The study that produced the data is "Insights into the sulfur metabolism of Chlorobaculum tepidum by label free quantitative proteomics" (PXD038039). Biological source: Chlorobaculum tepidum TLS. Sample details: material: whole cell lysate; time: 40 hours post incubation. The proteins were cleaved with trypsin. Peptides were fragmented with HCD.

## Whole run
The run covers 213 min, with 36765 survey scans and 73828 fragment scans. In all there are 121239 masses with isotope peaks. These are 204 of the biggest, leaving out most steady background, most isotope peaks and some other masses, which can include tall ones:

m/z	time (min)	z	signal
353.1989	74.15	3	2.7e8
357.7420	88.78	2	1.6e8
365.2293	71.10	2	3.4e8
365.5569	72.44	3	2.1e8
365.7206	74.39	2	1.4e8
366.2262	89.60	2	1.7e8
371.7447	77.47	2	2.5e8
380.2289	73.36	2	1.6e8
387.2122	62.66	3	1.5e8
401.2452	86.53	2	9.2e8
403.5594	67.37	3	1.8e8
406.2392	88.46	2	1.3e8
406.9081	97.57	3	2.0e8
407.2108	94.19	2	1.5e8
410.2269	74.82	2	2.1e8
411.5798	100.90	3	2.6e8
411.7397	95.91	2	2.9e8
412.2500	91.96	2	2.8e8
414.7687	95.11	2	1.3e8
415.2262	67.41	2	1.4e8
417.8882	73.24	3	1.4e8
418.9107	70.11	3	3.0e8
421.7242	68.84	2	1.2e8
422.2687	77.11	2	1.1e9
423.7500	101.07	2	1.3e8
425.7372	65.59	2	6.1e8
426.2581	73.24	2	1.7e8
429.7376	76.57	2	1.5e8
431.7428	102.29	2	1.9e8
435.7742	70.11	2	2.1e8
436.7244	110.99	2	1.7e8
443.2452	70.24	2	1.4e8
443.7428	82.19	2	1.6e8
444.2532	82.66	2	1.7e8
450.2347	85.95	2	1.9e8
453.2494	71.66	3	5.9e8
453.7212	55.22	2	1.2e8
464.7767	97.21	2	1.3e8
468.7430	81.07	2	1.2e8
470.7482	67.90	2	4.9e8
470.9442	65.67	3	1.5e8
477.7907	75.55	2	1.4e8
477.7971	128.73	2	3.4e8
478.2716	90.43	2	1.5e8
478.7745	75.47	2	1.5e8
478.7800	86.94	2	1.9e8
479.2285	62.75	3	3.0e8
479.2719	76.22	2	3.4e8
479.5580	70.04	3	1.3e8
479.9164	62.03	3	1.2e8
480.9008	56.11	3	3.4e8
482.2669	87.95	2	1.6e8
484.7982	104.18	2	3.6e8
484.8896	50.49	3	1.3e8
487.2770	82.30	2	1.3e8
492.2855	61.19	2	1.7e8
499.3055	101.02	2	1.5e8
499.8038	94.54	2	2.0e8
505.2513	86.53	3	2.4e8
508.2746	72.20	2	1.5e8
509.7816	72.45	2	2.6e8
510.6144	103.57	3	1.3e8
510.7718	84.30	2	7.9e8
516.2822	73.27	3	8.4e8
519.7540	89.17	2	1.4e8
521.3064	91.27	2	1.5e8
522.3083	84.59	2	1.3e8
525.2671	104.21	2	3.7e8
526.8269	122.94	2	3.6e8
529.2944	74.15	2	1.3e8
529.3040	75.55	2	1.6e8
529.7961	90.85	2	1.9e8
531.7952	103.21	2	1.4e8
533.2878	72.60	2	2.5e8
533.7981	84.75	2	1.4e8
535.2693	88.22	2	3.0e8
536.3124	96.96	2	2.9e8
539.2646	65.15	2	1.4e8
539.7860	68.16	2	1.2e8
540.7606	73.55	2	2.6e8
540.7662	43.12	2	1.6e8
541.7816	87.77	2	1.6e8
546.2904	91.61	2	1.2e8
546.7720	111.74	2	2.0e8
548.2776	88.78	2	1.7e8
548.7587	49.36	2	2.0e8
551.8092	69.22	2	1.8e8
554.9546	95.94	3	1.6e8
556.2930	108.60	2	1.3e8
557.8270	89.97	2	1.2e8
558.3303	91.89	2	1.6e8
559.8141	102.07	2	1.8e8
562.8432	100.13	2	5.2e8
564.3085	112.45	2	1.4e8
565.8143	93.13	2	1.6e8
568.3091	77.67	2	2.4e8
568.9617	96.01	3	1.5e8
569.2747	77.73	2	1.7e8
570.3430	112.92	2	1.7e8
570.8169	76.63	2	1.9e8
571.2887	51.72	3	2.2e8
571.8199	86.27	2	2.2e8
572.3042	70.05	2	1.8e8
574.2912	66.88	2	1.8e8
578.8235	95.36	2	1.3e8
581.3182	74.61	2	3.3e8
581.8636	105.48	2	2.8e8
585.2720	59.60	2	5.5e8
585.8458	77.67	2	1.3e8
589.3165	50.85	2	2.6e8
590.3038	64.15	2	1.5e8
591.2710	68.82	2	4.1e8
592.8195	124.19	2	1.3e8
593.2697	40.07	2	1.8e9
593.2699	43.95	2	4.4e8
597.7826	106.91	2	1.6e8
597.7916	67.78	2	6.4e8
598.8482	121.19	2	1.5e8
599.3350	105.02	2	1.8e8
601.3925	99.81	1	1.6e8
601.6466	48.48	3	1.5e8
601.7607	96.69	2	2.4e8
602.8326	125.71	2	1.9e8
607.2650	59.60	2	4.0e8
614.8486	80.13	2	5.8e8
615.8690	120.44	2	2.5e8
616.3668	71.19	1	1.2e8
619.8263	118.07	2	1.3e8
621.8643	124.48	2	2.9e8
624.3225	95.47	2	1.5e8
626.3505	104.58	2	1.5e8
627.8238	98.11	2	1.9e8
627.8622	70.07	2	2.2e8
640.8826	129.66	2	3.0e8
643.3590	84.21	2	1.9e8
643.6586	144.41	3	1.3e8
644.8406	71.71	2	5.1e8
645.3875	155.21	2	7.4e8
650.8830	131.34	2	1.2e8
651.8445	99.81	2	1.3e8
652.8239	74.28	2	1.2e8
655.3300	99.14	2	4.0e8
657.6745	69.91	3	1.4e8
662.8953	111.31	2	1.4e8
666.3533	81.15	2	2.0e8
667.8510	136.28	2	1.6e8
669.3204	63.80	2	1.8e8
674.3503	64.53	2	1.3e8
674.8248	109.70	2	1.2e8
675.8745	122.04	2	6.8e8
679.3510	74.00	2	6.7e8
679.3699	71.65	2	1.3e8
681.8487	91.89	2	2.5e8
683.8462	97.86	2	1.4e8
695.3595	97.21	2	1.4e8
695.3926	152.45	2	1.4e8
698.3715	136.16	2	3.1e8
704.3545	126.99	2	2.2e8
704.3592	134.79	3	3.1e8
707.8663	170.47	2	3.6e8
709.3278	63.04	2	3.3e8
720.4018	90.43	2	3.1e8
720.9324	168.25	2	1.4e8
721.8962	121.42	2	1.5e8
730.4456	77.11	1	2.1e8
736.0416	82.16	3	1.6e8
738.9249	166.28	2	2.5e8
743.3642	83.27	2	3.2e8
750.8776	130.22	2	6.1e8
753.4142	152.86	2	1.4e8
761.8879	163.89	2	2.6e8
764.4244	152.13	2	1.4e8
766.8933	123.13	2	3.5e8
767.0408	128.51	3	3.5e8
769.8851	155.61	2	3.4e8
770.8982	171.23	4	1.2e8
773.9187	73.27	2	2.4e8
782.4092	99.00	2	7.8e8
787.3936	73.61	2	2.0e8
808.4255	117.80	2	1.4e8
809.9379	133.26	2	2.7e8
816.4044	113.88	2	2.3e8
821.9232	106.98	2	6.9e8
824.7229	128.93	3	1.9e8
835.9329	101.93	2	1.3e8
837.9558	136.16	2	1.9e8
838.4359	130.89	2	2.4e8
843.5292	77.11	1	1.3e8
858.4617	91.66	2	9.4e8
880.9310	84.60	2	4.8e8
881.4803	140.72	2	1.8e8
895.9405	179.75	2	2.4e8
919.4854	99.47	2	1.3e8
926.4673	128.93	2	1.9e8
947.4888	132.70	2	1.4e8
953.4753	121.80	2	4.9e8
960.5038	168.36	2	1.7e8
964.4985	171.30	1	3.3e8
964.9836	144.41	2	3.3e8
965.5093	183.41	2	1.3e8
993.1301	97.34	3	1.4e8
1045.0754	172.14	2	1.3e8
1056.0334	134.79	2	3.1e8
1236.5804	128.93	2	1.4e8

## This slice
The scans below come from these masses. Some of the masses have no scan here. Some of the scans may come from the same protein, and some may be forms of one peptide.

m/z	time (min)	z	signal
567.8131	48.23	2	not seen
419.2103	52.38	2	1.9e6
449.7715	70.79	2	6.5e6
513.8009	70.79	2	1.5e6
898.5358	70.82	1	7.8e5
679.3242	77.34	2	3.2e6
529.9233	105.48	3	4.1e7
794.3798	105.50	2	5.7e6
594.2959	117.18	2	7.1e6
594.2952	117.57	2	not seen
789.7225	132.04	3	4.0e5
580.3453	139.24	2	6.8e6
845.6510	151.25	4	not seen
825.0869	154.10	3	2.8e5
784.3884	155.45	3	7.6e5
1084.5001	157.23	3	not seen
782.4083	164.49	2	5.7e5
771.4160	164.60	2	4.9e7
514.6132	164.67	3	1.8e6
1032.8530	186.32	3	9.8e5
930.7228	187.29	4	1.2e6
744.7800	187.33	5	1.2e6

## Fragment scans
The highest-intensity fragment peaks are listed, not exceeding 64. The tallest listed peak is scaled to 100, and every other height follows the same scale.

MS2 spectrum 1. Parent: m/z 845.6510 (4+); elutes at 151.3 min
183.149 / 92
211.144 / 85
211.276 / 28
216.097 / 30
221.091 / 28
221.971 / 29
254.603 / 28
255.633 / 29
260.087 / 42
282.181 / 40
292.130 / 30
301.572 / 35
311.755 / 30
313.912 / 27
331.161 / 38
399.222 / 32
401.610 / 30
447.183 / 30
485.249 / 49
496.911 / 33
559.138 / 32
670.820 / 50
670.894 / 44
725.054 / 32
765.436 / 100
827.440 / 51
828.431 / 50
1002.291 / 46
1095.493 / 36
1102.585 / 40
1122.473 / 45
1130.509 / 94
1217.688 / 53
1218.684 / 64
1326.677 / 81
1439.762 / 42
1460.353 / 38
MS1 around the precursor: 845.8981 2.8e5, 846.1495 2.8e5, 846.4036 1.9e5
Rank 1: YGGSQYVDSTATGPYETYLTSELMPHIDRK [uncertain]
Source protein: Esterase (CT1208, Q8KD47), if the peptide is right
Peak identities:
183.149 / 92 ?
211.144 / 85 ?
211.276 / 28 ?
216.097 / 30 ?
221.091 / 28 b(2)
221.971 / 29 ?
254.603 / 28 ?
255.633 / 29 ?
260.087 / 42 ?
282.181 / 40 ?
292.130 / 30 ?
301.572 / 35 ?
311.755 / 30 ?
313.912 / 27 ?
331.161 / 38 ?
399.222 / 32 ?
401.610 / 30 ?
447.183 / 30 ?
485.249 / 49 ?
496.911 / 33 ?
559.138 / 32 ?
670.820 / 50 ?
670.894 / 44 ?
725.054 / 32 ?
765.436 / 100 y(6)
827.440 / 51 ?
828.431 / 50 ?
1002.291 / 46 ?
1095.493 / 36 ?
1102.585 / 40 ?
1122.473 / 45 ?
1130.509 / 94 ?
1217.688 / 53 ?
1218.684 / 64 ?
1326.677 / 81 y(11)
1439.762 / 42 y(12)
1460.353 / 38 ?

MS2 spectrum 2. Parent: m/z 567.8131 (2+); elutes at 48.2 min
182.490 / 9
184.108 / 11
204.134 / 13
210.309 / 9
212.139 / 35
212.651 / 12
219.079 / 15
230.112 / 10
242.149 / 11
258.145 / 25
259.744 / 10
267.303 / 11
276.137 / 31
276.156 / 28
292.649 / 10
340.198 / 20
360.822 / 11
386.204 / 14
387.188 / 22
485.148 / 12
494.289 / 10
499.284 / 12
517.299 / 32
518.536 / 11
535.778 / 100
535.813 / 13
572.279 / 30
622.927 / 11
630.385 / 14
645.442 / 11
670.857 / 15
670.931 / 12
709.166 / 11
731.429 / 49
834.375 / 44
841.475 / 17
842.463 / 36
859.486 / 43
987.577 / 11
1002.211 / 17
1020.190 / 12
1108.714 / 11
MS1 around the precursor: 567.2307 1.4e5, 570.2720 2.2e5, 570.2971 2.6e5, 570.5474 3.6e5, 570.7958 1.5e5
Rank 1: M[+15.9949]KQTLLQEK [secure]
Source protein: Uncharacterized protein (CT2131, Q8KAM5)
Peak identities:
182.490 / 9 ?
184.108 / 11 ?
204.134 / 13 ?
210.309 / 9 ?
212.139 / 35 b(2)-CH4SO
212.651 / 12 ?
219.079 / 15 ?
230.112 / 10 QT internal
242.149 / 11 LQ internal
258.145 / 25 y(2)-H2O
259.744 / 10 ?
267.303 / 11 ?
276.137 / 31 b(2)
276.156 / 28 y(2)
292.649 / 10 ?
340.198 / 20 b(3)-CH4SO
360.822 / 11 ?
386.204 / 14 y(3)-H2O
387.188 / 22 y(3)-NH3
485.148 / 12 ?
494.289 / 10 y(8)²⁺
499.284 / 12 y(4)-H2O
517.299 / 32 y(4)
518.536 / 11 ?
535.778 / 100 ?
535.813 / 13 precursor-CH4SO²⁺
572.279 / 30 ?
622.927 / 11 ?
630.385 / 14 y(5)
645.442 / 11 ?
670.857 / 15 ?
670.931 / 12 ?
709.166 / 11 ?
731.429 / 49 y(6)
834.375 / 44 ?
841.475 / 17 b(7)-H2O
842.463 / 36 y(7)-NH3
859.486 / 43 b(7)
987.577 / 11 y(8)
1002.211 / 17 ?
1020.190 / 12 ?
1108.714 / 11 ?

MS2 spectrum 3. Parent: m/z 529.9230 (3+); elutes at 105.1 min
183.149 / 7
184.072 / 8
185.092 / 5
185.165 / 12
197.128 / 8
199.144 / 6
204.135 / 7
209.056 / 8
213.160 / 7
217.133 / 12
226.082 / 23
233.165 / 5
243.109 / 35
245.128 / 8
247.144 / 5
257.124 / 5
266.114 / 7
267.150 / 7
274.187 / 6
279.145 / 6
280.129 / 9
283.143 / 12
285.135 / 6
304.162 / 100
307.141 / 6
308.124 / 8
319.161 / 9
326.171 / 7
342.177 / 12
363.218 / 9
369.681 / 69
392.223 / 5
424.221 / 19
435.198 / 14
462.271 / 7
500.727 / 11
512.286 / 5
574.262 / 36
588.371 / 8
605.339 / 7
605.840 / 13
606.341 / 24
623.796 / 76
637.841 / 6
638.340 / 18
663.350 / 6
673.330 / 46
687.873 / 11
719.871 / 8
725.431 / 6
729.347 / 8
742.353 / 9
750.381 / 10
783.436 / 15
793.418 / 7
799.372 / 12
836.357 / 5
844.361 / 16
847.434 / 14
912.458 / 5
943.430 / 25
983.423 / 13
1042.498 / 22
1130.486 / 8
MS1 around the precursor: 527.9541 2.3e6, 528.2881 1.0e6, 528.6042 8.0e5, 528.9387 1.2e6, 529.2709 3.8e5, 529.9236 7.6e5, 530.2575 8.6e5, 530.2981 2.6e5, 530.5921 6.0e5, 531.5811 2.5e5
Rank 1: NQVVFFDYRDER [secure]
Source protein: Small ribosomal subunit protein bS18 (rpsR, Q8KAM3)
Peak identities:
183.149 / 7 ?
184.072 / 8 ?
185.092 / 5 ?
185.165 / 12 ?
197.128 / 8 ?
199.144 / 6 VV internal
204.135 / 7 ?
209.056 / 8 ?
213.160 / 7 ?
217.133 / 12 ?
226.082 / 23 b(2)-NH3
233.165 / 5 ?
243.109 / 35 b(2)
245.128 / 8 ?
247.144 / 5 VF internal
257.124 / 5 ?
266.114 / 7 ?
267.150 / 7 ?
274.187 / 6 ?
279.145 / 6 y(4)-H2O²⁺
280.129 / 9 ?
283.143 / 12 ?
285.135 / 6 ?
304.162 / 100 y(2)
307.141 / 6 ?
308.124 / 8 ?
319.161 / 9 ?
326.171 / 7 ?
342.177 / 12 b(3)
363.218 / 9 ?
369.681 / 69 y(5)²⁺
392.223 / 5 ?
424.221 / 19 b(4)-NH3
435.198 / 14 DYR internal
462.271 / 7 ?
500.727 / 11 y(7)²⁺
512.286 / 5 ?
574.262 / 36 y(8)²⁺
588.371 / 8 ?
605.339 / 7 ?
605.840 / 13 ?
606.341 / 24 ?
623.796 / 76 y(9)²⁺
637.841 / 6 ?
638.340 / 18 ?
663.350 / 6 ?
673.330 / 46 y(10)²⁺
687.873 / 11 ?
719.871 / 8 ?
725.431 / 6 ?
729.347 / 8 ?
742.353 / 9 ?
750.381 / 10 ?
783.436 / 15 ?
793.418 / 7 ?
799.372 / 12 ?
836.357 / 5 y(6)-NH3
844.361 / 16 ?
847.434 / 14 ?
912.458 / 5 ?
943.430 / 25 ?
983.423 / 13 y(7)-NH3
1042.498 / 22 ?
1130.486 / 8 y(8)-NH3

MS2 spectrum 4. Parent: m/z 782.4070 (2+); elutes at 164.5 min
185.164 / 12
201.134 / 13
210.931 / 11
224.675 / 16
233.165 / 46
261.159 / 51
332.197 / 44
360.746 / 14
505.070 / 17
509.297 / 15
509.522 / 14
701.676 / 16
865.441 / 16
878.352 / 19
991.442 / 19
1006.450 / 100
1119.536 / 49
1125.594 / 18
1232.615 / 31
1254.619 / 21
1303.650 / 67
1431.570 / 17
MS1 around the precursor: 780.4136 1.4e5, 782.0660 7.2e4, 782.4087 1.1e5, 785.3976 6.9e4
Rank 1: FLAIIPYVADEYK and a sodium ion in place of a proton (+21.982 Da), position not fixed by the fragments [probable]
Source protein: Small ribosomal subunit protein bS18 (rpsR, Q8KAM3)
Peak identities:
185.164 / 12 ?
201.134 / 13 ?
210.931 / 11 ?
224.675 / 16 ?
233.165 / 46 a(2)
261.159 / 51 b(2)
332.197 / 44 b(3)
360.746 / 14 ?
505.070 / 17 ?
509.297 / 15 ?
509.522 / 14 ?
701.676 / 16 ?
865.441 / 16 ?
878.352 / 19 ?
991.442 / 19 ?
1006.450 / 100 y(8)
1119.536 / 49 y(9)
1125.594 / 18 b(10)
1232.615 / 31 y(10)
1254.619 / 21 ?
1303.650 / 67 y(11)
1431.570 / 17 ?

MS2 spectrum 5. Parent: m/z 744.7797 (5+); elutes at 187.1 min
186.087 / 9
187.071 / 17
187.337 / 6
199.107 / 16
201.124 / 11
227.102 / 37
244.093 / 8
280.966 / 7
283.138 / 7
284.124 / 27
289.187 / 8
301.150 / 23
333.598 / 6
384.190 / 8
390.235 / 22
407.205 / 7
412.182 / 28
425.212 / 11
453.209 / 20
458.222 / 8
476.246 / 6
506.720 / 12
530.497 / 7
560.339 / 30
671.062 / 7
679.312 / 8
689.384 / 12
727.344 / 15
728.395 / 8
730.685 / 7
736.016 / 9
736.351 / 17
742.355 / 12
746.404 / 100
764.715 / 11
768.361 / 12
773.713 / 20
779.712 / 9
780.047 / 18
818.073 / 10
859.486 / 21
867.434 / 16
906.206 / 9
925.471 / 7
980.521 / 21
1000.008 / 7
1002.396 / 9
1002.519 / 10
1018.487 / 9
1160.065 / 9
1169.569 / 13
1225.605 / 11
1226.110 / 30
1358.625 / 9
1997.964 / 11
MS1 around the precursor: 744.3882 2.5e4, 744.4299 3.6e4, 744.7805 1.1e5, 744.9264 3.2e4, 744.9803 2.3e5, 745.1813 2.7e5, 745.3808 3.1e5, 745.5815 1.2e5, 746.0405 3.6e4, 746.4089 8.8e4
Rank 1: VESHPFAVLIGEFDHYGHTSLLPEGQIGEGITAAK [probable]
Source protein: Uncharacterized protein (CT2131, Q8KAM5)
Peak identities:
186.087 / 9 GQ internal
187.071 / 17 GE internal
187.337 / 6 ?
199.107 / 16 PE-CO internal
201.124 / 11 a(2)
227.102 / 37 PE internal
244.093 / 8 GEG internal
280.966 / 7 ?
283.138 / 7 ?
284.124 / 27 PEG internal
289.187 / 8 y(3)
301.150 / 23 ?
333.598 / 6 ?
384.190 / 8 ?
390.235 / 22 y(4)
407.205 / 7 ?
412.182 / 28 PEGQ internal
425.212 / 11 b(8)-H2O²⁺
453.209 / 20 b(4)
458.222 / 8 ?
476.246 / 6 ?
506.720 / 12 ?
530.497 / 7 ?
560.339 / 30 y(6)
671.062 / 7 ?
679.312 / 8 b(6)-H2O
689.384 / 12 y(7)
727.344 / 15 ?
728.395 / 8 y(8)-H2O
730.685 / 7 ?
736.016 / 9 ?
736.351 / 17 ?
742.355 / 12 ?
746.404 / 100 y(8)
764.715 / 11 ?
768.361 / 12 b(7)
773.713 / 20 ?
779.712 / 9 b(21)³⁺
780.047 / 18 b(21)³⁺ M+1
818.073 / 10 ?
859.486 / 21 y(9)
867.434 / 16 b(8)
906.206 / 9 ?
925.471 / 7 ?
980.521 / 21 b(9)
1000.008 / 7 ?
1002.396 / 9 ?
1002.519 / 10 ?
1018.487 / 9 b(18)²⁺
1160.065 / 9 b(21)-H2O²⁺
1169.569 / 13 ?
1225.605 / 11 b(22)²⁺
1226.110 / 30 b(22)²⁺ M+1
1358.625 / 9 ?
1997.964 / 11 ?

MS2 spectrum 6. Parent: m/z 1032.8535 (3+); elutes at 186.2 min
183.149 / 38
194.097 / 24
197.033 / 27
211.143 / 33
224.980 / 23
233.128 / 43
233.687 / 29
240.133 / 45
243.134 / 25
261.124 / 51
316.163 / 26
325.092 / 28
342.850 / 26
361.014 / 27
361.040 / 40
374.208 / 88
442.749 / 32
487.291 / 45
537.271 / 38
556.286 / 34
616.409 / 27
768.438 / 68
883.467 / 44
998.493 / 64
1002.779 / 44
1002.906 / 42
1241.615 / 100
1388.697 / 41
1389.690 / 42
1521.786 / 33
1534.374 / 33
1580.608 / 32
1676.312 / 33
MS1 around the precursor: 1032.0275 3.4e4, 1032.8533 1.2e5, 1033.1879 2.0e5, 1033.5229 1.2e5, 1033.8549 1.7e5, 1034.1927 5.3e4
Rank 1: YPIYILELEKEETSFGSVDDIVAYFR [probable]
Source protein: Uncharacterized protein (CT2131, Q8KAM5)
Peak identities:
183.149 / 38 PI-CO internal
194.097 / 24 ?
197.033 / 27 ?
211.143 / 33 PI internal
224.980 / 23 ?
233.128 / 43 a(2)
233.687 / 29 ?
240.133 / 45 ?
243.134 / 25 LE internal
261.124 / 51 b(2)
316.163 / 26 ?
325.092 / 28 ?
342.850 / 26 ?
361.014 / 27 ?
361.040 / 40 ?
374.208 / 88 b(3)
442.749 / 32 ?
487.291 / 45 PIYI internal
537.271 / 38 b(4)
556.286 / 34 y(4)
616.409 / 27 ?
768.438 / 68 y(6)
883.467 / 44 y(7)
998.493 / 64 y(8)
1002.779 / 44 ?
1002.906 / 42 ?
1241.615 / 100 y(11)
1388.697 / 41 y(12)
1389.690 / 42 y(12) M+1
1521.786 / 33 ?
1534.374 / 33 ?
1580.608 / 32 ?
1676.312 / 33 ?

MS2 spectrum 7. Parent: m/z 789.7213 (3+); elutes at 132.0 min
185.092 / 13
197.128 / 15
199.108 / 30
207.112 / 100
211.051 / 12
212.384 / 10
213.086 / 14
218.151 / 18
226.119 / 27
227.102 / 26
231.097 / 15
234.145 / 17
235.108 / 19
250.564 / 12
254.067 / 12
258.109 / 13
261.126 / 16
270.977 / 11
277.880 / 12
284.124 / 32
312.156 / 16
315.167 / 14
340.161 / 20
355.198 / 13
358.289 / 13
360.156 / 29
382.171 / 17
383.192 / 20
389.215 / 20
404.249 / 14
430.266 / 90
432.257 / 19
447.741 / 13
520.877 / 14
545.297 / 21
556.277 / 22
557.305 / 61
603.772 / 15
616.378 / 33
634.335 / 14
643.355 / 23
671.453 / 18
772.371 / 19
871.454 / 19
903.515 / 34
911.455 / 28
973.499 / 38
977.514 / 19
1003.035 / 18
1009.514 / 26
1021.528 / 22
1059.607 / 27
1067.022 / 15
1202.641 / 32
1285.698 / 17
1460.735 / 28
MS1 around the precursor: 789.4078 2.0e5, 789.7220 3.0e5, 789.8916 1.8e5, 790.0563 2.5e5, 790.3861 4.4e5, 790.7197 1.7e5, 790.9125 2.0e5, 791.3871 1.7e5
Rank 1: SFDPVTM[+15.9949]LEETKNQDALGSLR [probable]
Source protein: Esterase (CT1208, Q8KD47)
Peak identities:
185.092 / 13 ?
197.128 / 15 ?
199.108 / 30 ?
207.112 / 100 a(2)
211.051 / 12 ?
212.384 / 10 ?
213.086 / 14 ?
218.151 / 18 ?
226.119 / 27 ?
227.102 / 26 ?
231.097 / 15 ?
234.145 / 17 ?
235.108 / 19 b(2)
250.564 / 12 ?
254.067 / 12 ?
258.109 / 13 ?
261.126 / 16 ?
270.977 / 11 ?
277.880 / 12 ?
284.124 / 32 ?
312.156 / 16 DPV internal
315.167 / 14 ?
340.161 / 20 ?
355.198 / 13 ?
358.289 / 13 ?
360.156 / 29 FDP internal
382.171 / 17 ?
383.192 / 20 ?
389.215 / 20 ?
404.249 / 14 ?
430.266 / 90 ?
432.257 / 19 y(4)
447.741 / 13 ?
520.877 / 14 ?
545.297 / 21 ?
556.277 / 22 ?
557.305 / 61 ?
603.772 / 15 ?
616.378 / 33 y(6)
634.335 / 14 ?
643.355 / 23 ?
671.453 / 18 ?
772.371 / 19 ?
871.454 / 19 ?
903.515 / 34 ?
911.455 / 28 y(16)²⁺
973.499 / 38 y(9)
977.514 / 19 y(18)-CH4SO²⁺
1003.035 / 18 ?
1009.514 / 26 y(18)²⁺
1021.528 / 22 ?
1059.607 / 27 ?
1067.022 / 15 y(19)²⁺
1202.641 / 32 y(11)
1285.698 / 17 ?
1460.735 / 28 y(13)
Probable co-eluting peptide: EYPEGVLSVAESGLK/2 at m/z 789.41, with y(4) (404.249) | y(9) (903.515) | y(11) (1059.607) | y(13) (1285.698)

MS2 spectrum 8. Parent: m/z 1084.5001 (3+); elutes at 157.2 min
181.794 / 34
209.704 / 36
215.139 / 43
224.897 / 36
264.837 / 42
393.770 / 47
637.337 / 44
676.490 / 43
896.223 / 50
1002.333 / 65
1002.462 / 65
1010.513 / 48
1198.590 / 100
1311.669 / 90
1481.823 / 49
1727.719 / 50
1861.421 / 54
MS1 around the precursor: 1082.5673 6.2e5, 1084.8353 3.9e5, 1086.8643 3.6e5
Rank 1: YGGSQYVDSTATGPYETYLTSELMPHIDR [uncertain]
Source protein: Esterase (CT1208, Q8KD47), if the peptide is right
Peak identities:
181.794 / 34 ?
209.704 / 36 ?
215.139 / 43 ?
224.897 / 36 ?
264.837 / 42 ?
393.770 / 47 ?
637.337 / 44 y(5)
676.490 / 43 ?
896.223 / 50 ?
1002.333 / 65 ?
1002.462 / 65 y(17)-H2O²⁺
1010.513 / 48 y(8)
1198.590 / 100 y(10)
1311.669 / 90 y(11)
1481.823 / 49 ?
1727.719 / 50 ?
1861.421 / 54 ?

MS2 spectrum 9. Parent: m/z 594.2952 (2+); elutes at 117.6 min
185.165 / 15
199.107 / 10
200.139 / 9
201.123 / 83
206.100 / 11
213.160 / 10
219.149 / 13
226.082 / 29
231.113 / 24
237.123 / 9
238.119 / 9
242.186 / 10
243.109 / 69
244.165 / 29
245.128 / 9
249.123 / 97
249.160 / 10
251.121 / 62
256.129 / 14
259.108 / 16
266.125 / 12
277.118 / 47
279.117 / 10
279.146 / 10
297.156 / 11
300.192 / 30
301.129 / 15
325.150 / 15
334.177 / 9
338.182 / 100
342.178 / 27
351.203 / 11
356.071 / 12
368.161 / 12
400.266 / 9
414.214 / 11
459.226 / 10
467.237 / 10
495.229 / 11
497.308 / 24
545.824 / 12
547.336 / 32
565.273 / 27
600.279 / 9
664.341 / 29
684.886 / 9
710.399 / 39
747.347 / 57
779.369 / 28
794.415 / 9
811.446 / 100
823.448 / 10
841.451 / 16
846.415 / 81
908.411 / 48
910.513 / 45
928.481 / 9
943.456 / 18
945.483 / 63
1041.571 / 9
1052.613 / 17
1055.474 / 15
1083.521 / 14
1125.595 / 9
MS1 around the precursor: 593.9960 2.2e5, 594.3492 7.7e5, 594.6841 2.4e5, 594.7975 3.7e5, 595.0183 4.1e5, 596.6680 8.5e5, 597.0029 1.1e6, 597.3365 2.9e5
Rank 1: NQVVFFDYR [secure]
Source protein: Small ribosomal subunit protein bS18 (rpsR, Q8KAM3)
Peak identities:
185.165 / 15 ?
199.107 / 10 ?
200.139 / 9 ?
201.123 / 83 ?
206.100 / 11 ?
213.160 / 10 ?
219.149 / 13 ?
226.082 / 29 b(2)-NH3
231.113 / 24 ?
237.123 / 9 ?
238.119 / 9 ?
242.186 / 10 ?
243.109 / 69 b(2)
244.165 / 29 ?
245.128 / 9 ?
249.123 / 97 ?
249.160 / 10 ?
251.121 / 62 ?
256.129 / 14 ?
259.108 / 16 ?
266.125 / 12 ?
277.118 / 47 ?
279.117 / 10 ?
279.146 / 10 ?
297.156 / 11 ?
300.192 / 30 ?
301.129 / 15 ?
325.150 / 15 b(3)-NH3
334.177 / 9 ?
338.182 / 100 y(2)
342.178 / 27 b(3)
351.203 / 11 ?
356.071 / 12 ?
368.161 / 12 ?
400.266 / 9 ?
414.214 / 11 ?
459.226 / 10 ?
467.237 / 10 ?
495.229 / 11 ?
497.308 / 24 ?
545.824 / 12 ?
547.336 / 32 ?
565.273 / 27 ?
600.279 / 9 y(4)
664.341 / 29 ?
684.886 / 9 ?
710.399 / 39 ?
747.347 / 57 y(5)
779.369 / 28 ?
794.415 / 9 ?
811.446 / 100 ?
823.448 / 10 ?
841.451 / 16 ?
846.415 / 81 y(6)
908.411 / 48 ?
910.513 / 45 ?
928.481 / 9 ?
943.456 / 18 ?
945.483 / 63 y(7)
1041.571 / 9 ?
1052.613 / 17 ?
1055.474 / 15 ?
1083.521 / 14 ?
1125.595 / 9 ?

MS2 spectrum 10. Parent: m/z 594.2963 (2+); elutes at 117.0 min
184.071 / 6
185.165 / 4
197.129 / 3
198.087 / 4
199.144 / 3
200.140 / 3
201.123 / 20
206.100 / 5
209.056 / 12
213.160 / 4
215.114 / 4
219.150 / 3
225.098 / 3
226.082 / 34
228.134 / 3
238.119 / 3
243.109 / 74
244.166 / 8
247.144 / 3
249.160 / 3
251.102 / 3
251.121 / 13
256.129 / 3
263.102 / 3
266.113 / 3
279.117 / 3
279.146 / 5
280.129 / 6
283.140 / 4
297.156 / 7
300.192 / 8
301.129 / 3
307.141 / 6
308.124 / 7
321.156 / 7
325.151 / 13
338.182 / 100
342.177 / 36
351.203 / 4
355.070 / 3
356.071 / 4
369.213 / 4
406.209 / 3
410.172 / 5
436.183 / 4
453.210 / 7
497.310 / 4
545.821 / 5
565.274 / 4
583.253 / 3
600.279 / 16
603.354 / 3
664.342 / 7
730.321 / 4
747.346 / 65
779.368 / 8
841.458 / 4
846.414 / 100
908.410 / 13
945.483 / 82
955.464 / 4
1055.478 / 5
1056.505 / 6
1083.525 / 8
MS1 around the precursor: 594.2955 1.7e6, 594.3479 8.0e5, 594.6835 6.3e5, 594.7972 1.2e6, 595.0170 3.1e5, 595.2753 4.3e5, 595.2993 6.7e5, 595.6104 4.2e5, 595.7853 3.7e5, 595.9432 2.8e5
The same precursor as scan 9. The peaks in common include that scan's b(2), b(3), y(2), y(4), y(5), y(6) and y(7).
Rank 1: NQVVFFDYR [secure]
Source protein: Small ribosomal subunit protein bS18 (rpsR, Q8KAM3)
Peak identities:
184.071 / 6 ?
185.165 / 4 ?
197.129 / 3 ?
198.087 / 4 ?
199.144 / 3 VV internal
200.140 / 3 QV-CO internal
201.123 / 20 ?
206.100 / 5 ?
209.056 / 12 ?
213.160 / 4 ?
215.114 / 4 a(2)
219.150 / 3 VF-CO internal
225.098 / 3 b(2)-H2O
226.082 / 34 b(2)-NH3
228.134 / 3 QV internal
238.119 / 3 ?
243.109 / 74 b(2)
244.166 / 8 ?
247.144 / 3 VF internal
249.160 / 3 ?
251.102 / 3 ?
251.121 / 13 ?
256.129 / 3 ?
263.102 / 3 FD internal
266.113 / 3 ?
279.117 / 3 ?
279.146 / 5 ?
280.129 / 6 ?
283.140 / 4 ?
297.156 / 7 ?
300.192 / 8 ?
301.129 / 3 ?
307.141 / 6 ?
308.124 / 7 ?
321.156 / 7 y(2)-NH3
325.151 / 13 b(3)-NH3
338.182 / 100 y(2)
342.177 / 36 b(3)
351.203 / 4 ?
355.070 / 3 ?
356.071 / 4 ?
369.213 / 4 ?
406.209 / 3 ?
410.172 / 5 FFD internal
436.183 / 4 y(3)-NH3
453.210 / 7 y(3)
497.310 / 4 ?
545.821 / 5 ?
565.274 / 4 ?
583.253 / 3 y(4)-NH3
600.279 / 16 y(4)
603.354 / 3 ?
664.342 / 7 ?
730.321 / 4 y(5)-NH3
747.346 / 65 y(5)
779.368 / 8 ?
841.458 / 4 ?
846.414 / 100 y(6)
908.410 / 13 ?
945.483 / 82 y(7)
955.464 / 4 ?
1055.478 / 5 ?
1056.505 / 6 ?
1083.525 / 8 ?

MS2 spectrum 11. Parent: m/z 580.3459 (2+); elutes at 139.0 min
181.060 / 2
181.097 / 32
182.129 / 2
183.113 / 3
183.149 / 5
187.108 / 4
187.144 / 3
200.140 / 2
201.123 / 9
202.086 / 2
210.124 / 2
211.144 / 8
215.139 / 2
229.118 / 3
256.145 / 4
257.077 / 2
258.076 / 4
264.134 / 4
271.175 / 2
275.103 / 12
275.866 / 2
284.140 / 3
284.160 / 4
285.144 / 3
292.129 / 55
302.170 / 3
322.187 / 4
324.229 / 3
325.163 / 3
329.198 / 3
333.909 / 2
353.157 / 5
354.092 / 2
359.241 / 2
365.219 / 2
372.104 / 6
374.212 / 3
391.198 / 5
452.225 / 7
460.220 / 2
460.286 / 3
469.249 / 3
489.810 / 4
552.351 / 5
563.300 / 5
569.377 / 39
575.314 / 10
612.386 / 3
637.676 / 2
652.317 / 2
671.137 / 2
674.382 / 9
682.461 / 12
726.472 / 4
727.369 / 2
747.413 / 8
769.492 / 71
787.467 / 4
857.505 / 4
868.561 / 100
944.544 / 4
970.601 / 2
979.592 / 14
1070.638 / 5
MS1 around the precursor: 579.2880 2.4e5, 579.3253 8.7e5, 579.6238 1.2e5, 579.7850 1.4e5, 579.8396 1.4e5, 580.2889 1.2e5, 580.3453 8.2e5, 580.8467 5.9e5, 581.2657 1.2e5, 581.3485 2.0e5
Rank 1: YQVSLPLLAR [secure]
Source protein: Esterase (CT1208, Q8KD47)
Peak identities:
181.060 / 2 ?
181.097 / 32 ?
182.129 / 2 ?
183.113 / 3 SL-H2O internal
183.149 / 5 LP-CO internal
187.108 / 4 VS internal
187.144 / 3 ?
200.140 / 2 ?
201.123 / 9 SL internal
202.086 / 2 ?
210.124 / 2 ?
211.144 / 8 LP internal
215.139 / 2 ?
229.118 / 3 ?
256.145 / 4 ?
257.077 / 2 ?
258.076 / 4 ?
264.134 / 4 a(2)
271.175 / 2 ?
275.103 / 12 b(2)-NH3
275.866 / 2 ?
284.140 / 3 ?
284.160 / 4 ?
285.144 / 3 ?
292.129 / 55 b(2)
302.170 / 3 ?
322.187 / 4 ?
324.229 / 3 LPL internal
325.163 / 3 ?
329.198 / 3 ?
333.909 / 2 ?
353.157 / 5 ?
354.092 / 2 ?
359.241 / 2 y(3)
365.219 / 2 ?
372.104 / 6 ?
374.212 / 3 ?
391.198 / 5 b(3)
452.225 / 7 ?
460.220 / 2 b(4)-H2O
460.286 / 3 ?
469.249 / 3 ?
489.810 / 4 y(9)-H2O²⁺
552.351 / 5 y(5)-NH3
563.300 / 5 ?
569.377 / 39 y(5)
575.314 / 10 ?
612.386 / 3 ?
637.676 / 2 ?
652.317 / 2 ?
671.137 / 2 ?
674.382 / 9 ?
682.461 / 12 y(6)
726.472 / 4 ?
727.369 / 2 ?
747.413 / 8 ?
769.492 / 71 y(7)
787.467 / 4 ?
857.505 / 4 ?
868.561 / 100 y(8)
944.544 / 4 ?
970.601 / 2 ?
979.592 / 14 y(9)-NH3
1070.638 / 5 ?

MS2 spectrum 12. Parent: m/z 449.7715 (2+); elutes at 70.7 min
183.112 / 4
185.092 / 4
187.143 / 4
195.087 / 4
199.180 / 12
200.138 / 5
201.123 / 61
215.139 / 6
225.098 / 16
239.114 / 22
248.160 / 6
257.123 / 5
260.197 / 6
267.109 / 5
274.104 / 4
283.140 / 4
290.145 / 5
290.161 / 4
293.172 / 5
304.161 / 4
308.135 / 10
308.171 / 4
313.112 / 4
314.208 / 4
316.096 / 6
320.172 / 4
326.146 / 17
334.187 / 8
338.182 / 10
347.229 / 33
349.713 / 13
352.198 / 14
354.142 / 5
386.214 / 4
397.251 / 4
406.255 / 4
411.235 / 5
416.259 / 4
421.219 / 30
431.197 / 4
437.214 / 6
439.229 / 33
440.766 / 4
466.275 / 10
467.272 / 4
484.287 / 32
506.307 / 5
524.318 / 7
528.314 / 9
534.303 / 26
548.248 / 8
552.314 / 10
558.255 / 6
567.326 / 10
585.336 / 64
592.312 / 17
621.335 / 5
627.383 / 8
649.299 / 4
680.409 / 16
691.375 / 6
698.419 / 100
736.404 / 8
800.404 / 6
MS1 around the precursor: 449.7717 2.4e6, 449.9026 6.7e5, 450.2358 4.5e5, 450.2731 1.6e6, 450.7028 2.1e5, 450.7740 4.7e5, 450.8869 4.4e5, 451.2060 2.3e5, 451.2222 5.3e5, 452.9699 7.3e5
Rank 1: SLLTHSIK [secure]
Source protein: Small ribosomal subunit protein bS18 (rpsR, Q8KAM3)
Peak identities:
183.112 / 4 b(2)-H2O
185.092 / 4 ?
187.143 / 4 LT-CO internal
195.087 / 4 ?
199.180 / 12 ?
200.138 / 5 ?
201.123 / 61 b(2)
215.139 / 6 LT internal
225.098 / 16 HS internal
239.114 / 22 TH internal
248.160 / 6 ?
257.123 / 5 ?
260.197 / 6 y(2)
267.109 / 5 ?
274.104 / 4 ?
283.140 / 4 ?
290.145 / 5 ?
290.161 / 4 ?
293.172 / 5 y(5)²⁺
304.161 / 4 ?
308.135 / 10 THS-H2O internal
308.171 / 4 ?
313.112 / 4 ?
314.208 / 4 b(3)
316.096 / 6 ?
320.172 / 4 HSI-H2O internal
326.146 / 17 THS internal
334.187 / 8 LTH-H2O internal
338.182 / 10 HSI internal
347.229 / 33 y(3)
349.713 / 13 y(6)²⁺
352.198 / 14 LTH internal
354.142 / 5 ?
386.214 / 4 ?
397.251 / 4 ?
406.255 / 4 y(7)²⁺
411.235 / 5 ?
416.259 / 4 ?
421.219 / 30 ?
431.197 / 4 ?
437.214 / 6 ?
439.229 / 33 LTHS internal
440.766 / 4 precursor-H2O²⁺
466.275 / 10 y(4)-H2O
467.272 / 4 ?
484.287 / 32 y(4)
506.307 / 5 ?
524.318 / 7 a(5)
528.314 / 9 ?
534.303 / 26 b(5)-H2O
548.248 / 8 ?
552.314 / 10 b(5)
558.255 / 6 ?
567.326 / 10 y(5)-H2O
585.336 / 64 y(5)
592.312 / 17 ?
621.335 / 5 b(6)-H2O
627.383 / 8 ?
649.299 / 4 ?
680.409 / 16 y(6)-H2O
691.375 / 6 ?
698.419 / 100 y(6)
736.404 / 8 ?
800.404 / 6 ?

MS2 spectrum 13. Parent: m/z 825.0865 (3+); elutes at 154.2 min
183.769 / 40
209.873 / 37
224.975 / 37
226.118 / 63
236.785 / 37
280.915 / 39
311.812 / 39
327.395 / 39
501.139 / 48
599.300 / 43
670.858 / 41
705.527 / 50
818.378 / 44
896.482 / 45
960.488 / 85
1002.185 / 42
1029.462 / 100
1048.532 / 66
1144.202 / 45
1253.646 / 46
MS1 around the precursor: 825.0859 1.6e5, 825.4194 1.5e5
Rank 1: unidentified

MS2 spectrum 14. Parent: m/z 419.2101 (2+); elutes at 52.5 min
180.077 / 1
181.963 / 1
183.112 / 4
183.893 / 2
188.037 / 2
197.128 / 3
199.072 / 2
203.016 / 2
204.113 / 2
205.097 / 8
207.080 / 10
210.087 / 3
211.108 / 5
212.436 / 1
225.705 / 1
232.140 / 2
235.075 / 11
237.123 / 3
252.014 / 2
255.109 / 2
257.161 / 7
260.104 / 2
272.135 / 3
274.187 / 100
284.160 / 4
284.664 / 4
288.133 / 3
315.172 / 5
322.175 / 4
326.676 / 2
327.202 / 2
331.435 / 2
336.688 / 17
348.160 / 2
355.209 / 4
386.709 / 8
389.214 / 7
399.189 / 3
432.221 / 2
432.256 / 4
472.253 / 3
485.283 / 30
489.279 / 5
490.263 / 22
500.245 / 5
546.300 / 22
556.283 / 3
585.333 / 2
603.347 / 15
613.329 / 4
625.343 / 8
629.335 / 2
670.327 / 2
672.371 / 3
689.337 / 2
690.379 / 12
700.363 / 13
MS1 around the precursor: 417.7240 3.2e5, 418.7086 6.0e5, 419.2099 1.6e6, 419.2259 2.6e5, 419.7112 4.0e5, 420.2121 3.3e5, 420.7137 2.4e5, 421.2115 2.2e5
Rank 1: M[+15.9949]SNALASK [probable]
Source protein: Small ribosomal subunit protein bS18 (rpsR, Q8KAM3)
Peak identities:
180.077 / 1 ?
181.963 / 1 ?
183.112 / 4 ?
183.893 / 2 ?
188.037 / 2 ?
197.128 / 3 ?
199.072 / 2 ?
203.016 / 2 ?
204.113 / 2 ?
205.097 / 8 ?
207.080 / 10 a(2)
210.087 / 3 ?
211.108 / 5 ?
212.436 / 1 ?
225.705 / 1 ?
232.140 / 2 ?
235.075 / 11 b(2)
237.123 / 3 ?
252.014 / 2 ?
255.109 / 2 ?
257.161 / 7 ?
260.104 / 2 ?
272.135 / 3 ?
274.187 / 100 ?
284.160 / 4 ?
284.664 / 4 ?
288.133 / 3 ?
315.172 / 5 ?
322.175 / 4 ?
326.676 / 2 ?
327.202 / 2 ?
331.435 / 2 ?
336.688 / 17 y(7)-H2O²⁺
348.160 / 2 ?
355.209 / 4 ?
386.709 / 8 ?
389.214 / 7 ?
399.189 / 3 ?
432.221 / 2 ?
432.256 / 4 ?
472.253 / 3 ?
485.283 / 30 ?
489.279 / 5 ?
490.263 / 22 ?
500.245 / 5 ?
546.300 / 22 ?
556.283 / 3 ?
585.333 / 2 y(6)-H2O
603.347 / 15 y(6)
613.329 / 4 ?
625.343 / 8 ?
629.335 / 2 ?
670.327 / 2 ?
672.371 / 3 y(7)-H2O
689.337 / 2 ?
690.379 / 12 y(7)
700.363 / 13 ?

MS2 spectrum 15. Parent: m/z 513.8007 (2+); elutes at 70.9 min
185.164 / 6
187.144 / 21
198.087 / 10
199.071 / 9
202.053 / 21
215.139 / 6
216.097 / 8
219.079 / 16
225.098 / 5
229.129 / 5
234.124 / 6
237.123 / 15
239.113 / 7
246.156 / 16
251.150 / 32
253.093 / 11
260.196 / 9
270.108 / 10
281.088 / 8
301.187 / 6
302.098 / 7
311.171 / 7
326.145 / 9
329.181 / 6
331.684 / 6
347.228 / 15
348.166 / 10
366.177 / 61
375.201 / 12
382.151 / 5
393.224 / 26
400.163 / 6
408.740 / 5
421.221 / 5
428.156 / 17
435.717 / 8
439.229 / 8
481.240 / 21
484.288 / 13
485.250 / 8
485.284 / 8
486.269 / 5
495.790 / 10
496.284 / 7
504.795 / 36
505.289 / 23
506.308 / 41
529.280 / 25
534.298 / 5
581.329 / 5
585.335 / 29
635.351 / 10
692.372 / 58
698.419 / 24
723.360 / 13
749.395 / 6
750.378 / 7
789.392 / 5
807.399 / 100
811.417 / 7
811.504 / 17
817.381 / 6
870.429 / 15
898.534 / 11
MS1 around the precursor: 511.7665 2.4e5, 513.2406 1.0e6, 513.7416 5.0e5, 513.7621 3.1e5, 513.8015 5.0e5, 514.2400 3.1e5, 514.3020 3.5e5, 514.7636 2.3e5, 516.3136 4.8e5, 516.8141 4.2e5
Relative to scan 12, this peptide measures about 128.06 Da heavier. The two peak together, so the shorter may have broken off the longer in the ion source. Shared peaks include that scan's y(2), y(3), y(4), y(5) and y(6). Shifted by that mass: scan 12's b(2) to 329.181 (b(3) here).
Rank 1: QSLLTHSIK [secure]
Source protein: Small ribosomal subunit protein bS18 (rpsR, Q8KAM3)
Peak identities:
185.164 / 6 ?
187.144 / 21 ?
198.087 / 10 b(2)-H2O
199.071 / 9 b(2)-NH3
202.053 / 21 ?
215.139 / 6 ?
216.097 / 8 b(2)
219.079 / 16 ?
225.098 / 5 ?
229.129 / 5 ?
234.124 / 6 ?
237.123 / 15 ?
239.113 / 7 ?
246.156 / 16 ?
251.150 / 32 ?
253.093 / 11 ?
260.196 / 9 y(2)
270.108 / 10 ?
281.088 / 8 ?
301.187 / 6 a(3)
302.098 / 7 ?
311.171 / 7 b(3)-H2O
326.145 / 9 THS internal
329.181 / 6 b(3)
331.684 / 6 b(6)-H2O²⁺
347.228 / 15 y(3)
348.166 / 10 ?
366.177 / 61 ?
375.201 / 12 b(7)-H2O²⁺
382.151 / 5 ?
393.224 / 26 ?
400.163 / 6 ?
408.740 / 5 ?
421.221 / 5 ?
428.156 / 17 ?
435.717 / 8 ?
439.229 / 8 LTHS internal
481.240 / 21 ?
484.288 / 13 y(4)
485.250 / 8 ?
485.284 / 8 ?
486.269 / 5 ?
495.790 / 10 ?
496.284 / 7 ?
504.795 / 36 precursor-H2O²⁺
505.289 / 23 precursor-NH3²⁺
506.308 / 41 ?
529.280 / 25 ?
534.298 / 5 ?
581.329 / 5 ?
585.335 / 29 y(5)
635.351 / 10 ?
692.372 / 58 ?
698.419 / 24 y(6)
723.360 / 13 ?
749.395 / 6 b(7)-H2O
750.378 / 7 b(7)-NH3
789.392 / 5 ?
807.399 / 100 ?
811.417 / 7 ?
811.504 / 17 y(7)
817.381 / 6 ?
870.429 / 15 ?
898.534 / 11 y(8)

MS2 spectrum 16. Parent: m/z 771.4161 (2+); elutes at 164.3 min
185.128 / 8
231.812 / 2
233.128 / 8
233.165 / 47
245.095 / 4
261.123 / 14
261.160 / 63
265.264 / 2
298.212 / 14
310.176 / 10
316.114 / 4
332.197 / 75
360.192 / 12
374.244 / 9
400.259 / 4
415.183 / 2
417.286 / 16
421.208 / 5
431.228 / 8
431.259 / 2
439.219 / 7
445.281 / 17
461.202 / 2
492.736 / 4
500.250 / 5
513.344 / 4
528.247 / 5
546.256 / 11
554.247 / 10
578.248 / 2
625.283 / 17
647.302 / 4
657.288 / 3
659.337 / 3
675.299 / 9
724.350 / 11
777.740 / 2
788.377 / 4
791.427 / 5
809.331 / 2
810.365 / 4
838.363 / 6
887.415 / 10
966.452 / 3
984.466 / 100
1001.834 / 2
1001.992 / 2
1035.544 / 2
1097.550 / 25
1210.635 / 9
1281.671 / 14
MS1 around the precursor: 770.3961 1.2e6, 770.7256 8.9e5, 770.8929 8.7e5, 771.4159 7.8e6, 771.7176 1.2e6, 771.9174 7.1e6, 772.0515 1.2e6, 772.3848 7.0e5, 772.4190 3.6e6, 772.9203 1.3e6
Relative to scan 4, this peptide measures about 21.98 Da lighter. The peaks in common include scan 4's b(2) and b(3). Shifted by that mass: that scan's y(8) to 984.466, y(9) to 1097.550, y(10) to 1210.635, y(11) to 1281.671.
Rank 1: FLAIIPYVADEYK [secure]
Source protein: Small ribosomal subunit protein bS18 (rpsR, Q8KAM3)
Peak identities:
185.128 / 8 LA internal
231.812 / 2 ?
233.128 / 8 PY-CO internal
233.165 / 47 a(2)
245.095 / 4 ?
261.123 / 14 PY internal
261.160 / 63 b(2)
265.264 / 2 ?
298.212 / 14 LAI internal
310.176 / 10 y(2)
316.114 / 4 ADE internal
332.197 / 75 b(3)
360.192 / 12 PYV internal
374.244 / 9 ?
400.259 / 4 ?
415.183 / 2 VADE internal
417.286 / 16 a(4)
421.208 / 5 y(3)-H2O
431.228 / 8 PYVA internal
431.259 / 2 ?
439.219 / 7 y(3)
445.281 / 17 b(4)
461.202 / 2 ?
492.736 / 4 y(8)²⁺
500.250 / 5 ?
513.344 / 4 ?
528.247 / 5 ?
546.256 / 11 PYVAD internal
554.247 / 10 y(4)
578.248 / 2 ?
625.283 / 17 y(5)
647.302 / 4 ?
657.288 / 3 ?
659.337 / 3 ?
675.299 / 9 PYVADE internal
724.350 / 11 y(6)
777.740 / 2 ?
788.377 / 4 ?
791.427 / 5 ?
809.331 / 2 ?
810.365 / 4 ?
838.363 / 6 ?
887.415 / 10 y(7)
966.452 / 3 y(8)-H2O
984.466 / 100 y(8)
1001.834 / 2 ?
1001.992 / 2 ?
1035.544 / 2 ?
1097.550 / 25 y(9)
1210.635 / 9 y(10)
1281.671 / 14 y(11)

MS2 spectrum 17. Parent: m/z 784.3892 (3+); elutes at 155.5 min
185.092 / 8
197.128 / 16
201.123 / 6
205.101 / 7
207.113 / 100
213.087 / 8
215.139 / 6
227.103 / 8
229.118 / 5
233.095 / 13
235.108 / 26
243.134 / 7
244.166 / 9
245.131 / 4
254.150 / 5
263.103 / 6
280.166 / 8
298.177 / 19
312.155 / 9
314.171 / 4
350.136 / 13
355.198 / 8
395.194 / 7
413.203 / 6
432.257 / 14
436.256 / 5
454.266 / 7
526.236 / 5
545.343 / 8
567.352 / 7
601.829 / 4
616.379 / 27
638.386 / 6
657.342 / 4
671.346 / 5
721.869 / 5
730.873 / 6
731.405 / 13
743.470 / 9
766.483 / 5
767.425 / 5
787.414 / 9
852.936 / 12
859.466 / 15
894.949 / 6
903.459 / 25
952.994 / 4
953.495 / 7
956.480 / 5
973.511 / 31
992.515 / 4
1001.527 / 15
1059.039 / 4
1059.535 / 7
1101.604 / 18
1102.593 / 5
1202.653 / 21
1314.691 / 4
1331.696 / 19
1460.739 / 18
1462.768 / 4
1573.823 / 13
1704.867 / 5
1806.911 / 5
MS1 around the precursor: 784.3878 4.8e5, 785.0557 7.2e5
Relative to scan 7, this peptide measures about 16.00 Da lighter. Shared peaks include that scan's b(2), y(4), y(6), y(9), y(11) and y(13). Shifted by that mass, divided by the ion's charge: that scan's y(16)²⁺ to 903.459, y(18)²⁺ to 1001.527, y(19)²⁺ to 1059.039.
Rank 1: SFDPVTMLEETKNQDALGSLR [secure]
Source protein: Esterase (CT1208, Q8KD47)
Peak identities:
185.092 / 8 DP-CO internal
197.128 / 16 PV internal
201.123 / 6 VT internal
205.101 / 7 TM-CO internal
207.113 / 100 a(2)
213.087 / 8 DP internal
215.139 / 6 LE-CO internal
227.103 / 8 ?
229.118 / 5 ?
233.095 / 13 TM internal
235.108 / 26 b(2)
243.134 / 7 LE internal
244.166 / 9 ?
245.131 / 4 ML internal
254.150 / 5 ?
263.103 / 6 FD internal
280.166 / 8 PVT-H2O internal
298.177 / 19 PVT internal
312.155 / 9 DPV internal
314.171 / 4 ?
350.136 / 13 b(3)
355.198 / 8 ?
395.194 / 7 ?
413.203 / 6 DPVT internal
432.257 / 14 y(4)
436.256 / 5 ?
454.266 / 7 ?
526.236 / 5 ?
545.343 / 8 y(5)
567.352 / 7 ?
601.829 / 4 y(11)²⁺
616.379 / 27 y(6)
638.386 / 6 ?
657.342 / 4 y(12)-H2O²⁺
671.346 / 5 PVTMLE internal
721.869 / 5 y(13)-H2O²⁺
730.873 / 6 y(13)²⁺
731.405 / 13 y(7)
743.470 / 9 ?
766.483 / 5 ?
767.425 / 5 ?
787.414 / 9 y(14)²⁺
852.936 / 12 y(15)²⁺
859.466 / 15 y(8)
894.949 / 6 y(16)-NH3²⁺
903.459 / 25 y(16)²⁺
952.994 / 4 y(17)²⁺
953.495 / 7 y(17)²⁺ M+1
956.480 / 5 y(9)-NH3
973.511 / 31 y(9)
992.515 / 4 y(18)-H2O²⁺
1001.527 / 15 y(18)²⁺
1059.039 / 4 y(19)²⁺
1059.535 / 7 y(19)²⁺ M+1
1101.604 / 18 y(10)
1102.593 / 5 ?
1202.653 / 21 y(11)
1314.691 / 4 ?
1331.696 / 19 y(12)
1460.739 / 18 y(13)
1462.768 / 4 ?
1573.823 / 13 y(14)
1704.867 / 5 y(15)
1806.911 / 5 ?

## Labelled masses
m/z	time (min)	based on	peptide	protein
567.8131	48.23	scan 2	M[+15.9949]KQTLLQEK	Uncharacterized protein (Q8KAM5)
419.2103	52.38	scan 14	M[+15.9949]SNALASK	rpsR
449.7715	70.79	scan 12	SLLTHSIK	rpsR
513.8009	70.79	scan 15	QSLLTHSIK	rpsR
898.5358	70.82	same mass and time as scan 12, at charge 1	SLLTHSIK	rpsR
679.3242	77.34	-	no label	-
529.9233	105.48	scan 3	NQVVFFDYRDER	rpsR
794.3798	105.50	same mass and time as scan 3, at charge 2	NQVVFFDYRDER	rpsR
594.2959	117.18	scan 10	NQVVFFDYR	rpsR
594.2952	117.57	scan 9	NQVVFFDYR	rpsR
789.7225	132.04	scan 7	SFDPVTM[+15.9949]LEETKNQDALGSLR	Esterase (Q8KD47)
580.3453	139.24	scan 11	YQVSLPLLAR	Esterase (Q8KD47)
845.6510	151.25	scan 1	YGGSQYVDSTATGPYETYLTSELMPHIDRK (uncertain)	Esterase (Q8KD47), if the peptide is right
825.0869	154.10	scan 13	no label	-
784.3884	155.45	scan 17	SFDPVTMLEETKNQDALGSLR	Esterase (Q8KD47)
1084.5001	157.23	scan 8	YGGSQYVDSTATGPYETYLTSELMPHIDR (uncertain)	Esterase (Q8KD47), if the peptide is right
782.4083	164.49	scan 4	FLAIIPYVADEYK with a sodium ion in place of a proton (+21.982 Da); the site is not settled	rpsR
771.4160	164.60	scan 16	FLAIIPYVADEYK	rpsR
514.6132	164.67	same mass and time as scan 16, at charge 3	FLAIIPYVADEYK	rpsR
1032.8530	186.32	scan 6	YPIYILELEKEETSFGSVDDIVAYFR	Uncharacterized protein (Q8KAM5)
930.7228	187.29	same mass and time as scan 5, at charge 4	VESHPFAVLIGEFDHYGHTSLLPEGQIGEGITAAK	Uncharacterized protein (Q8KAM5)
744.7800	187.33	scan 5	VESHPFAVLIGEFDHYGHTSLLPEGQIGEGITAAK	Uncharacterized protein (Q8KAM5)

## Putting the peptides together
- Scans 2, 5 and 6: 3 peptides of Uncharacterized protein (CT2131, Q8KAM5). These scans cover residues 16-50 and 53-87 of its 148 residues.
- Scans 3, 4, 9, 10, 12, 14, 15 and 16: 6 peptides of Small ribosomal subunit protein bS18 (rpsR, Q8KAM3). These scans cover residues 1-8, 14-25, 50-58 and 62-74 of its 74 residues.
- Scans 7, 11 and 17: 2 peptides of Esterase (CT1208, Q8KD47). These scans cover residues 259-279 and 327-336 of its 340 residues. Scans 1 and 8 may belong here too.